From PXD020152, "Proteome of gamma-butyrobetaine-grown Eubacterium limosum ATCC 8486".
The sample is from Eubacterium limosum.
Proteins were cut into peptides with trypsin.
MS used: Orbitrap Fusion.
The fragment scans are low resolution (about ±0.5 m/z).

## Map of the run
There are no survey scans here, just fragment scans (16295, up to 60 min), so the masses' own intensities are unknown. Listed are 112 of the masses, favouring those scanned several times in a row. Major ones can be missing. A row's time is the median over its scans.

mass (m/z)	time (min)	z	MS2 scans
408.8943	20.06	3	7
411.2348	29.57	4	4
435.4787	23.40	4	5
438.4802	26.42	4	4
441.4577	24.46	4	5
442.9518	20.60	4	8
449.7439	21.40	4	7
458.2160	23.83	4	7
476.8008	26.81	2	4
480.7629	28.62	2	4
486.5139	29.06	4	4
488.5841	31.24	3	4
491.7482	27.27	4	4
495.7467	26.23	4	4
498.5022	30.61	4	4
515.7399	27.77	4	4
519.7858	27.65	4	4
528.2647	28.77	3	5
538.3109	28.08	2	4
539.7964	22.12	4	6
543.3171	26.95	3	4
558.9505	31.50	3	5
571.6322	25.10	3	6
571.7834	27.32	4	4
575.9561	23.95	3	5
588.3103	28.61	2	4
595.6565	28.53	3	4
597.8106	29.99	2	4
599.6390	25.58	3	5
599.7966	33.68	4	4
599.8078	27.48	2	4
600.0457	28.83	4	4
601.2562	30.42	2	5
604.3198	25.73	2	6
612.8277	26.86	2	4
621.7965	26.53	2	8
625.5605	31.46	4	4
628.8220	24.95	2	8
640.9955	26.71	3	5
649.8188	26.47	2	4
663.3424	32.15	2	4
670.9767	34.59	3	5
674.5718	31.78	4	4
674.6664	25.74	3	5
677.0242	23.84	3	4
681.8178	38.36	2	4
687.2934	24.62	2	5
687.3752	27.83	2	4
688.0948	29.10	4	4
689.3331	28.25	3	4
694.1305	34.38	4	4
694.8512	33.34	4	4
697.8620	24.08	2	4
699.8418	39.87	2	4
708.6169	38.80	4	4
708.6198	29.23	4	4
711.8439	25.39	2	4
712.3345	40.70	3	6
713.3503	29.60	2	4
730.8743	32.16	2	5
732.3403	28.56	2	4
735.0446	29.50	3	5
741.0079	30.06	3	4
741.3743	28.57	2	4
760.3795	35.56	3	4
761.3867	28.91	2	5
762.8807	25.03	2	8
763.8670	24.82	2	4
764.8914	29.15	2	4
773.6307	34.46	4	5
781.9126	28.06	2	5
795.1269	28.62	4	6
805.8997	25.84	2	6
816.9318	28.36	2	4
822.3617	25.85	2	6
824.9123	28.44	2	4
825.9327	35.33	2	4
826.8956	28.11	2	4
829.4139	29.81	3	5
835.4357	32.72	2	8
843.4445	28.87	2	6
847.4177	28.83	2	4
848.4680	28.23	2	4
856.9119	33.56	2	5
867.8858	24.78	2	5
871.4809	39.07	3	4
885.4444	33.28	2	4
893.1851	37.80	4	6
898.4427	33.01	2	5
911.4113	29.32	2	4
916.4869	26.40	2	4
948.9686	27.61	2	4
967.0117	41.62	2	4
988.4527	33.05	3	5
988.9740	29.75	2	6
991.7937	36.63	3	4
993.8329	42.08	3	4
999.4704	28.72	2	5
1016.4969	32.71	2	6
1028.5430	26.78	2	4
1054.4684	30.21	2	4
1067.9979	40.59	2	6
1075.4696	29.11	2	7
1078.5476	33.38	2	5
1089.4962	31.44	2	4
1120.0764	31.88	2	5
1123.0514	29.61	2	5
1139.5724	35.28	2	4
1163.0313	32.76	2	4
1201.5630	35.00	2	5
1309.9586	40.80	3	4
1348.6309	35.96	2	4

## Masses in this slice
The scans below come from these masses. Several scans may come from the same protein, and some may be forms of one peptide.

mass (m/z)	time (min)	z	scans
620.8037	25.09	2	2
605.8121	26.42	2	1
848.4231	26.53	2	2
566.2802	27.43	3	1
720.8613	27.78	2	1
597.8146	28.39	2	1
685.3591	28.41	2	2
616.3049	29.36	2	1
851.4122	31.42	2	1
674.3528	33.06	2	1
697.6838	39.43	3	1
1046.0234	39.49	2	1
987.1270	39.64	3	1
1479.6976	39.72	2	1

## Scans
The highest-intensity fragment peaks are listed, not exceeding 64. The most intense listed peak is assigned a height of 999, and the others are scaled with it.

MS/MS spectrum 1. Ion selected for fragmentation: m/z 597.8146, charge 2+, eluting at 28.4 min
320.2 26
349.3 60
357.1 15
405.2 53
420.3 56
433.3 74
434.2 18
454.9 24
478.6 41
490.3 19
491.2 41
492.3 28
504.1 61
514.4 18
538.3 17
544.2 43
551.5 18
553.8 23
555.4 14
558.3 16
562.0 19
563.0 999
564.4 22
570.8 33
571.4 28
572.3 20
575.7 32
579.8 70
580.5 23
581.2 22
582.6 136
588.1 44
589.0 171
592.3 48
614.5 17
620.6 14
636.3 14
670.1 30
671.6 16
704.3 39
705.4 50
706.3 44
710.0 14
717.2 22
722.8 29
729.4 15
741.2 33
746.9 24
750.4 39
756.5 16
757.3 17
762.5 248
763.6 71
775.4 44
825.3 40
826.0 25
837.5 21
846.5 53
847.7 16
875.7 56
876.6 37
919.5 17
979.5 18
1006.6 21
First choice: GMMIGITAATTK
Confidence: 99%
Explained peaks: 762.5 = y8, 589.0 = p-H2O(2+), 433.3 = b4, 763.6 = y8 iso1, 349.3 = y3, 875.7 = y9, 420.3 = y4, 405.2 = a4, 846.5 = b9, 705.4 = y7, 592.3 = y6, 775.4 = b8, 491.2 = y5, 704.3 = b7, 876.6 = y9 iso1, 320.2 = b3, 1006.6 = y10, 434.2 = b4 iso1, 847.7 = b9 iso1

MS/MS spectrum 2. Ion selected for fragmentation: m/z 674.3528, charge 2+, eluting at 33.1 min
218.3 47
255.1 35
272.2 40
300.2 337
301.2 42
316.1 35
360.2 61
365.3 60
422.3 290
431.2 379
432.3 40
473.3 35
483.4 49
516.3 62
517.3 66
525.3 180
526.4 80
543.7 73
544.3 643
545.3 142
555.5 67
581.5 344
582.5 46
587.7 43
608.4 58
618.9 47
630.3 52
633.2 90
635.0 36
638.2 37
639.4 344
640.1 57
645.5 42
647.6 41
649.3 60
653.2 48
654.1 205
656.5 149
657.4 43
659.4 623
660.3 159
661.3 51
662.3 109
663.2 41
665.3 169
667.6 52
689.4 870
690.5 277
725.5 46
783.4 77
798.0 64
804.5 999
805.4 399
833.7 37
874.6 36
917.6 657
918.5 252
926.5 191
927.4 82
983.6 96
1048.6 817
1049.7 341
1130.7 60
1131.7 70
First choice: DAIMLDPGIGFAK
Confidence: 99%
Explained peaks: 804.5 = y8, 689.4 = y7, 1048.6 = y10, 917.6 = y9, 544.3 = b5, 659.4 = b6, 805.4 = y8 iso1, 431.2 = b4, 581.5 = y11(2+), 1049.7 = y10 iso1, 300.2 = b3, 422.3 = y4, 690.5 = y7 iso1, 918.5 = y9 iso1, 926.5 = b9, 665.3 = p-H2O(2+), 660.3 = b6 iso1, 545.3 = b5 iso1, 983.6 = b10, 927.4 = b9 iso1, 516.3 = a5, 365.3 = y3, 1130.7 = b11, 218.3 = y2, 432.3 = b4 iso1, 272.2 = a3

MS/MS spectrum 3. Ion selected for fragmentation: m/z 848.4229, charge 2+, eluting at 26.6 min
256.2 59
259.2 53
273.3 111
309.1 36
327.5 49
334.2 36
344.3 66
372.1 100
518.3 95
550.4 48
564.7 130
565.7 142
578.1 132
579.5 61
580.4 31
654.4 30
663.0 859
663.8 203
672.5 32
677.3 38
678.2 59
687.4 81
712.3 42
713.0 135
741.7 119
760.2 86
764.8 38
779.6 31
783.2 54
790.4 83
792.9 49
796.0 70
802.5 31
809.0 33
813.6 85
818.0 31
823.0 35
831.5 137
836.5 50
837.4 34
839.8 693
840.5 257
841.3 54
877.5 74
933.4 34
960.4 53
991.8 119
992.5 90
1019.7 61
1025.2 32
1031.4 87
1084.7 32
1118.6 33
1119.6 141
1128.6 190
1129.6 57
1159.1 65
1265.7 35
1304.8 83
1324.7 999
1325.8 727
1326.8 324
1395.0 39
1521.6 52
First choice: NTGVPVHNSIVWGC[+57.0215]R
Confidence: 99%
Explained peaks: 1324.7 = y11, 663.0 = y11(2+), 1325.8 = y11 iso1, 839.8 = p-H2O(2+), 1128.6 = y9, 578.1 = y4, 564.7 = y9(2+), 991.8 = y8, 273.3 = b3, 372.1 = b4, 790.4 = y6, 1304.8 = b12, 687.4 = b7-H2O, 877.5 = y7, 344.3 = a4, 1019.7 = b10, 256.2 = b3-NH3, 1129.6 = y9 iso1, 1521.6 = b14, 550.4 = b6-H2O, 712.3 = y12(2+), 677.3 = y5, 1118.6 = b11, 802.5 = b8-NH3

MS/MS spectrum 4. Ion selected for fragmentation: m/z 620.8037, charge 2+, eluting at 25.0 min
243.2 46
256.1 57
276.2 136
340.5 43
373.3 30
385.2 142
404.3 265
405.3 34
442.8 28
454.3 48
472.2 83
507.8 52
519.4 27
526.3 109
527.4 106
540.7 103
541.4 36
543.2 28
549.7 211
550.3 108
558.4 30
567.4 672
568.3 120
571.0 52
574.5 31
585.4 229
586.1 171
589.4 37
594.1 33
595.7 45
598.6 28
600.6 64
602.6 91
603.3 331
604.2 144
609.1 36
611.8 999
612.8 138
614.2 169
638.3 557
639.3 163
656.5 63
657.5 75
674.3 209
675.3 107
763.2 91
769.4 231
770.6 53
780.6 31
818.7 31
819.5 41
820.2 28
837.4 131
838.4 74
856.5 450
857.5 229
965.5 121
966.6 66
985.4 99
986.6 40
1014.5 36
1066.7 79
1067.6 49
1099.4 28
First choice: AALESMAYQTR
Confidence: 99%
Explained peaks: 611.8 = p-H2O(2+), 567.4 = y4, 638.3 = y5, 856.5 = y7, 603.3 = b6, 404.3 = y3, 769.4 = y6, 585.4 = y10(2+) or b6-H2O, 857.5 = y7 iso1, 674.3 = b7, 639.3 = y5 iso1, 604.2 = b6 iso1, 385.2 = b4, 276.2 = y2, 837.4 = b8, 965.5 = b9, 568.3 = y4 iso1, 675.3 = b7 iso1, 985.4 = y8, 472.2 = b5, 1066.7 = b10, 966.6 = b9 iso1, 656.5 = b7-H2O, 256.1 = b3, 770.6 = y6 iso1, 1067.6 = b10 iso1, 454.3 = b5-H2O, 819.5 = b8-H2O, 986.6 = y8 iso1, 405.3 = y3 iso1

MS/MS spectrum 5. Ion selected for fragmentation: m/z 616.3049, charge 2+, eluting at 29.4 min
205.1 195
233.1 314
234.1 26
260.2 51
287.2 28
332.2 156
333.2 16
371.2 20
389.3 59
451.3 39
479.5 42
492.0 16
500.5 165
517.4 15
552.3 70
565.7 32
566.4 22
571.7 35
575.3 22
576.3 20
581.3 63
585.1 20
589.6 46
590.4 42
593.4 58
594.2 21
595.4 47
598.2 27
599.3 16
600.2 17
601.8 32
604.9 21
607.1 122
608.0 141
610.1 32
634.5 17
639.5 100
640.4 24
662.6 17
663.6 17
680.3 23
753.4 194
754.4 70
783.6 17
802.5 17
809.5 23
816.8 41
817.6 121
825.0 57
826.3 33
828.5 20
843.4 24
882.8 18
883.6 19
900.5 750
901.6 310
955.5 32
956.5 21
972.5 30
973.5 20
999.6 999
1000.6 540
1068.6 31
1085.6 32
First choice: TMVFNSYELK
Confidence: 99%
Explained peaks: 999.6 = y8, 900.5 = y7, 1000.6 = y8 iso1, 233.1 = b2, 901.6 = y7 iso1, 205.1 = a2, 753.4 = y6, 500.5 = y8(2+), 332.2 = b3, 607.1 = p-H2O(2+), 639.5 = y5, 552.3 = y4, 754.4 = y6 iso1, 389.3 = y3, 593.4 = b5, 260.2 = y2, 451.3 = a4, 826.3 = b7-NH3, 1085.6 = b9, 1068.6 = b9-NH3, 972.5 = b8, 640.4 = y5 iso1, 843.4 = b7, 680.3 = b6, 575.3 = b5-H2O, 594.2 = b5 iso1, 371.2 = y3-H2O, 973.5 = b8 iso1

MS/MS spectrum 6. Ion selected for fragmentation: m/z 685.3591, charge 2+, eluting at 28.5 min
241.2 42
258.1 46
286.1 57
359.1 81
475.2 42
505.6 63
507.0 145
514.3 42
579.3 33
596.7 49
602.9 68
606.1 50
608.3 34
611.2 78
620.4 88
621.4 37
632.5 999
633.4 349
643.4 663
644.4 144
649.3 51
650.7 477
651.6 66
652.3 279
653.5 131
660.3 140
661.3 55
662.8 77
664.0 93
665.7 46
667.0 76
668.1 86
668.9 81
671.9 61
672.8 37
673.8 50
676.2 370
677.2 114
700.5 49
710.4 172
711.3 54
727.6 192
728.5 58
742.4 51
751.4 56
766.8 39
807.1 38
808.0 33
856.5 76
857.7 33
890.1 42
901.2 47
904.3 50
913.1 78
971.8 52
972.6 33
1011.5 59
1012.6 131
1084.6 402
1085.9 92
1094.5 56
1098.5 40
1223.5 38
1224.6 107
First choice: WVLDNVPAAQEK
Confidence: 99%
Explained peaks: 643.4 = y6, 1084.6 = y10, 676.2 = p-H2O(2+), 727.6 = b6, 710.4 = b6-NH3, 644.4 = y6 iso1, 611.2 = b5-NH3, 856.5 = y8, 728.5 = b6 iso1, 286.1 = b2, 1094.5 = b10, 711.3 = b6-NH3 iso1, 742.4 = y7, 475.2 = y4, 514.3 = b4, 1223.5 = b11

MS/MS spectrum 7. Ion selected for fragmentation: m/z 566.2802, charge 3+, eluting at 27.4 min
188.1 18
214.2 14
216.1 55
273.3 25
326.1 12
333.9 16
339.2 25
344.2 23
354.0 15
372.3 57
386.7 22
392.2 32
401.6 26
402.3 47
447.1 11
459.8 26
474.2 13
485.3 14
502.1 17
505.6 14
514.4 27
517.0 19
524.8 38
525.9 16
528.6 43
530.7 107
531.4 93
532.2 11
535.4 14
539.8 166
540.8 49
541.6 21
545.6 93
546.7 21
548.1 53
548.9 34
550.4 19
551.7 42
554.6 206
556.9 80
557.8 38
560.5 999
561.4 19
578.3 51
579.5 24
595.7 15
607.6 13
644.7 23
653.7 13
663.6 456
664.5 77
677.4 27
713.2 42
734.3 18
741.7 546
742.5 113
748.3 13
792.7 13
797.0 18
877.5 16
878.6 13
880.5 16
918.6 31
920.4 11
Relative to scan 3, this peptide measures about 0.99 Da heavier. Recurring here: that scan's b3, b4, y4 and y5.
First choice: NTGVPVHN[+0.9840]SIVWGC[+57.0215]R
Confidence: 95%
Explained peaks: 741.7 = y13(2+), 663.6 = y11(2+), 372.3 = b4, 216.1 = b2, 578.3 = y4, 392.2 = y3, 677.4 = y5, 339.2 = y5(2+), 273.3 = b3

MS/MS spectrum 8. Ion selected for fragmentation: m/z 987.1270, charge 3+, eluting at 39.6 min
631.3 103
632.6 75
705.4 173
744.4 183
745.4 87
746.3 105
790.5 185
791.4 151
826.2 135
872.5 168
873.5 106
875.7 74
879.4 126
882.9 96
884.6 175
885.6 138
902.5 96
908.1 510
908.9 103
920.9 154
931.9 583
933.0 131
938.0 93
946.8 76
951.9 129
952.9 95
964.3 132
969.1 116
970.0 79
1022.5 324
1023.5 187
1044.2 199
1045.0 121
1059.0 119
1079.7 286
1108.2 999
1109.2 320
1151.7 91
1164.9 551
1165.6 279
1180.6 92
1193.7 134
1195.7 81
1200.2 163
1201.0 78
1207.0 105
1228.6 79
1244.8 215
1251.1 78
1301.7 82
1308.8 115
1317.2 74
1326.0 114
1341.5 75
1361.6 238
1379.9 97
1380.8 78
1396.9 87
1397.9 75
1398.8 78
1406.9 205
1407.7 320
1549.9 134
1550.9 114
First choice: DIETTALGAC[+57.0215]YLAGLGC[+57.0215]GIFEN[+0.9840]EDQIK
Confidence: 30%
Competing matches: DIETTALGAC[+57.0215]YLAGLGC[+57.0215]GIFENEDQ[+0.9840]IK (10%); other (60%)
Explained peaks under the best match: 1108.2 = y20(2+), 1164.9 = b22(2+) or y21(2+), 1361.6 = b13-H2O, 744.4 = b7, 872.5 = b9, 1193.7 = y10, 1549.9 = b15, 969.1 = b19(2+), 1308.8 = b12, 1550.9 = b15 iso1, 873.5 = b9 iso1, 631.3 = b6, 882.9 = y16(2+), 745.4 = b7 iso1, 1301.7 = y24(2+), 1195.7 = b11, 1251.1 = y23(2+), 1341.5 = b25-H2O(2+), 632.6 = y5

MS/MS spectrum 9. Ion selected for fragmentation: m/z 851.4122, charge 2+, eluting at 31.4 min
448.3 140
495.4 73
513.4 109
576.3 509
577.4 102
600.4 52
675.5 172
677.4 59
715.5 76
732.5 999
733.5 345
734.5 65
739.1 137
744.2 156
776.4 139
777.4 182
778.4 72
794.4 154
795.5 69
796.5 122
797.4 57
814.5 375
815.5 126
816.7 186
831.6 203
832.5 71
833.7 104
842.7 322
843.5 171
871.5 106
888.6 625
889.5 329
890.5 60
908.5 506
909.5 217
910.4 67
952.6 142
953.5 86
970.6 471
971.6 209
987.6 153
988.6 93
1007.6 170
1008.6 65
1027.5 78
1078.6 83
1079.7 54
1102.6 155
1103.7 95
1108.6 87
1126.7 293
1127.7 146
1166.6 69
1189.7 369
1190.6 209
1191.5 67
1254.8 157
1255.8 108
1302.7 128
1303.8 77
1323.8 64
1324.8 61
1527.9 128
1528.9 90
First choice: NTYGTSAVPLMFTGDK
Confidence: 90%
Explained peaks: 908.5 = y8, 842.7 = p-H2O(2+), 909.5 = y8 iso1, 777.4 = b8-NH3, 1007.6 = y9, 744.2 = y14(2+), 987.6 = b10-NH3, 776.4 = b8-H2O, 988.6 = b10-NH3 iso1, 1078.6 = y10, 495.4 = y9-H2O(2+), 778.4 = b8-NH3 iso1, 1008.6 = y9 iso1, 1323.8 = y13, 1324.8 = y13 iso1, 677.4 = b7-H2O, 1079.7 = y10 iso1

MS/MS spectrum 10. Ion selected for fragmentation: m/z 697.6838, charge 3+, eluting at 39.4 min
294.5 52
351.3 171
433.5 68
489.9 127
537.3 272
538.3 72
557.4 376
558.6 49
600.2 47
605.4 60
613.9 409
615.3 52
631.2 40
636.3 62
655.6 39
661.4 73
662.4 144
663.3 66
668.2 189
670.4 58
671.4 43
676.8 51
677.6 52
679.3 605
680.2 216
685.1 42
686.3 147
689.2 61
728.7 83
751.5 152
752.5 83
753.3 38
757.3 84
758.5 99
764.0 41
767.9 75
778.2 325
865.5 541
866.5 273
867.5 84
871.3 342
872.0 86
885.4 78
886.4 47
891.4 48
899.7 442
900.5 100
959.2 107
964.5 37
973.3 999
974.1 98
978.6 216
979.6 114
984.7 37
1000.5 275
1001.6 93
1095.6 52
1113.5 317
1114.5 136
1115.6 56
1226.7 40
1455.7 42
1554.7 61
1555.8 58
First choice: VGEASIEAGADLINDVWGFK
Confidence: 99%
Explained peaks: 973.3 = b19(2+), 865.5 = y7, 899.7 = b18(2+), 613.9 = b13(2+), 557.4 = b6 or b12(2+), 871.3 = b17(2+), 778.2 = b16(2+), 1113.5 = b12, 1000.5 = b11, 866.5 = y7 iso1, 537.3 = y4, 978.6 = y8, 668.2 = y12(2+), 351.3 = y3, 751.5 = y6, 686.3 = b7, 1114.5 = b12 iso1, 489.9 = y8(2+), 979.6 = y8 iso1, 959.2 = y18-H2O(2+), 1001.6 = b11 iso1, 757.3 = b8, 752.5 = y6 iso1, 728.7 = b15(2+), 885.4 = b10, 767.9 = y14(2+), 538.3 = y4 iso1, 636.3 = y5, 1554.7 = b16, 1555.8 = b16 iso1, 1095.6 = b12-H2O, 886.4 = b10 iso1, 1455.7 = b15, 1226.7 = b13

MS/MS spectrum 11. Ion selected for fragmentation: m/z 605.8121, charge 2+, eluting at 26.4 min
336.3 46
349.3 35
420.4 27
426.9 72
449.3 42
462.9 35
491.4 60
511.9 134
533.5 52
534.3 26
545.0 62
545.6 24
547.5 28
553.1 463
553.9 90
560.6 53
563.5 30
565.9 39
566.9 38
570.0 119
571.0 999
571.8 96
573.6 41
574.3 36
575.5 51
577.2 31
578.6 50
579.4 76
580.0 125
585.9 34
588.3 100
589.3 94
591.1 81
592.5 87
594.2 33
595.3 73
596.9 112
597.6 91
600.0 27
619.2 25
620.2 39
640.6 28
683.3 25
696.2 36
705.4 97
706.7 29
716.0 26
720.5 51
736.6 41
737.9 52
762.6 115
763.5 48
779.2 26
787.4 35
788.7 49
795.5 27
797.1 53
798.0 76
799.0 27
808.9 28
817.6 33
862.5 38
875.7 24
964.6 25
Relative to scan 1, the neutral mass is about 15.99 Da heavier. Shared peaks include that scan's y3, y4, y5, y6, y7, y8 and y9. Shifted by that mass: that scan's b3 to 336.3, b4 to 449.3, b7 to 720.5, b9 to 862.5.
First choice: GMM[+15.9949]IGITAATTK
Confidence: 95%
Explained peaks: 511.9 = y10(2+), 762.6 = y8, 596.9 = p-H2O(2+), 705.4 = y7, 592.5 = y6, 491.4 = y5, 720.5 = b7, 336.3 = b3, 449.3 = b4, 862.5 = b9, 349.3 = y3, 420.4 = y4, 875.7 = y9

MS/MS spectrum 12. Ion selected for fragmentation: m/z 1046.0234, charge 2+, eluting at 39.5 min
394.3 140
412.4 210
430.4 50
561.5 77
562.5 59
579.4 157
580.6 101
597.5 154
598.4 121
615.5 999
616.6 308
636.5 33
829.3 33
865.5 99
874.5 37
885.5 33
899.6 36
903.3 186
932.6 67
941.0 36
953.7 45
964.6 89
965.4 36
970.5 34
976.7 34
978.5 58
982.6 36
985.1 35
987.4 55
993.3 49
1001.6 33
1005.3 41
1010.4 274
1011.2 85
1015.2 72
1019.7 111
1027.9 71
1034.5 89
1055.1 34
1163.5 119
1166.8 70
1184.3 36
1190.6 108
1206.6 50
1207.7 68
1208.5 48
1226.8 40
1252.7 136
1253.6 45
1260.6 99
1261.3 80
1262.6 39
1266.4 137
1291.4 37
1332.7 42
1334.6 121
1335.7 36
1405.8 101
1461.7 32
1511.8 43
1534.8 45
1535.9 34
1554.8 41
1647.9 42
Same neutral mass as scan 10, at another charge and at about the same time. The peaks in common include scan 10's b10, b13, b16, y5, y7 and y8.
First choice: VGEASIEAGADLINDVWGFK
Confidence: 90%
Explained peaks: 903.3 = y17(2+), 1334.6 = y12, 1405.8 = y13, 865.5 = y7, 1260.6 = y11-NH3, 978.5 = y8, 1206.6 = y10, 1534.8 = y14, 1647.9 = y15, 1554.8 = b16, 1226.8 = b13, 982.6 = b11-H2O, 1335.7 = y12 iso1, 1535.9 = y14 iso1, 636.5 = y5, 885.5 = b10

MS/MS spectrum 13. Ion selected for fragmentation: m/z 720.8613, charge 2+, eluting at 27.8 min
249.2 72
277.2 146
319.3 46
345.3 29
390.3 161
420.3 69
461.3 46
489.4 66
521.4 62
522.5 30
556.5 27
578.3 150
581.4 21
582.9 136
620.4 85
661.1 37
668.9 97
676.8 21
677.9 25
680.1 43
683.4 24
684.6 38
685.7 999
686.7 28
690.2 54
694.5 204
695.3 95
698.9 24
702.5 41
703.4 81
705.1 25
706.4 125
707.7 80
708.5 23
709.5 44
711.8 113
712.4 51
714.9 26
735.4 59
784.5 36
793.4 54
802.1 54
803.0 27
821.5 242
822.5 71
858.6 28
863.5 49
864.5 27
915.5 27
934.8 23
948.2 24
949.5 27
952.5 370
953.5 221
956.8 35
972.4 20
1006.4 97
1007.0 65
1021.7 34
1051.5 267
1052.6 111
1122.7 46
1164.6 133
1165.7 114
First choice: YILVMDQGTTGSR
Confidence: 99%
Explained peaks: 952.5 = y9, 1051.5 = y10, 821.5 = y8, 953.5 = y9 iso1, 390.3 = b3, 578.3 = y6, 277.2 = b2, 582.9 = y11(2+), 1164.6 = y11, 706.4 = y7, 1165.7 = y11 iso1, 711.8 = p-H2O(2+), 1052.6 = y10 iso1, 620.4 = b5, 249.2 = a2, 822.5 = y8 iso1, 420.3 = y4, 489.4 = b4, 521.4 = y5, 735.4 = b6, 863.5 = b7, 319.3 = y3, 461.3 = a4, 1122.7 = b10, 864.5 = b7 iso1

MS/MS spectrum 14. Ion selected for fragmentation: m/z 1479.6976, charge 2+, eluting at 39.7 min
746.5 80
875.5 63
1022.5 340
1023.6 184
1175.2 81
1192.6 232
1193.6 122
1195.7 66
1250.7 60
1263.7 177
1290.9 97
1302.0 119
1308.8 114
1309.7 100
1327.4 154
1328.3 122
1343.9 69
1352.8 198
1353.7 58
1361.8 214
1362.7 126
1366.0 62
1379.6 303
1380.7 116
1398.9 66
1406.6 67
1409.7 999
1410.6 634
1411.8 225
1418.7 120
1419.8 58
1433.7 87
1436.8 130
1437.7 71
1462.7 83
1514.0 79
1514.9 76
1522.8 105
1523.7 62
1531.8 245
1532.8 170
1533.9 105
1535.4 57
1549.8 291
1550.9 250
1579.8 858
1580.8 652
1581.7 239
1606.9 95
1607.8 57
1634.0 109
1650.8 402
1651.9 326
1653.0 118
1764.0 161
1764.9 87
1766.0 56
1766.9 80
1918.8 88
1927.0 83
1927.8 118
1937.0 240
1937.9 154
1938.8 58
First choice: DIETTALGAC[+57.0215]YLAGLGC[+57.0215]GIFENEDQIK
Confidence: 99%
Explained peaks: 1409.7 = y12, 1579.8 = y14, 1580.8 = y14 iso1, 1410.6 = y12 iso1, 1650.8 = y15, 1022.5 = y8, 1651.9 = y15 iso1, 1379.6 = b13, 1549.8 = b15, 1550.9 = b15 iso1, 1531.8 = b15-H2O, 1937.0 = b19, 1192.6 = y10, 1352.8 = y11, 1023.6 = y8 iso1, 1532.8 = b15-H2O iso1, 1764.0 = y16, 1937.9 = b19 iso1, 1436.8 = b14, 1193.6 = y10 iso1, 1418.7 = b14-H2O, 1380.7 = b13 iso1, 1308.8 = b12, 1522.8 = y13, 1309.7 = b12 iso1, 1606.9 = b16, 1764.9 = y16 iso1, 1927.0 = y17, 746.5 = y6, 1766.9 = b17, 1437.7 = b14 iso1, 1195.7 = b11, 875.5 = y7, 1523.7 = y13 iso1, 1250.7 = y23(2+), 1353.7 = y11 iso1, 1419.8 = b14-H2O iso1, 1607.8 = b16 iso1

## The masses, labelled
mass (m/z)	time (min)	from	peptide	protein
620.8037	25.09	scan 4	AALESMAYQTR	glpK
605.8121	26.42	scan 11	GMM[+15.9949]IGITAATTK	glpK
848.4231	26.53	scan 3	NTGVPVHNSIVWGC[+57.0215]R	glpK
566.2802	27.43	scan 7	NTGVPVHN[+0.9840]SIVWGC[+57.0215]R	glpK
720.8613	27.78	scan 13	YILVMDQGTTGSR	glpK
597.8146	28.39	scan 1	GMMIGITAATTK	glpK
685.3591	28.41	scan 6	WVLDNVPAAQEK	glpK
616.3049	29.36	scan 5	TMVFNSYELK	glpK
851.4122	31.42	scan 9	NTYGTSAVPLMFTGDK	glpK
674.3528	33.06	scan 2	DAIMLDPGIGFAK	Dihydropteroate synthase (A0AAC9W3E6)
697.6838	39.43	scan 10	VGEASIEAGADLINDVWGFK	Dihydropteroate synthase (A0AAC9W3E6)
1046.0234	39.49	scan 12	VGEASIEAGADLINDVWGFK	Dihydropteroate synthase (A0AAC9W3E6)
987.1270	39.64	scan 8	DIETTALGAC[+57.0215]YLAGLGC[+57.0215]GIFEN[+0.9840]EDQIK (only a guess)	glpK, if the peptide is right
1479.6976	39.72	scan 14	DIETTALGAC[+57.0215]YLAGLGC[+57.0215]GIFENEDQIK	glpK

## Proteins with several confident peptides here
- Scans 1, 3, 4, 5, 6, 7, 9, 11, 13 and 14: 8 peptides of Glycerol kinase (glpK, A0AAC9QXC0). These scans cover residues 4-16, 91-105, 142-153, 188-197, 261-276, 359-370, 376-386 and 432-458 of its 494 residues. Scan 8 may belong here too.
- Scans 2, 10 and 12: 2 peptides of Dihydropteroate synthase (B2M23_09825, A0AAC9W3E6). These scans cover residues 101-120 and 173-185 of its 268 residues.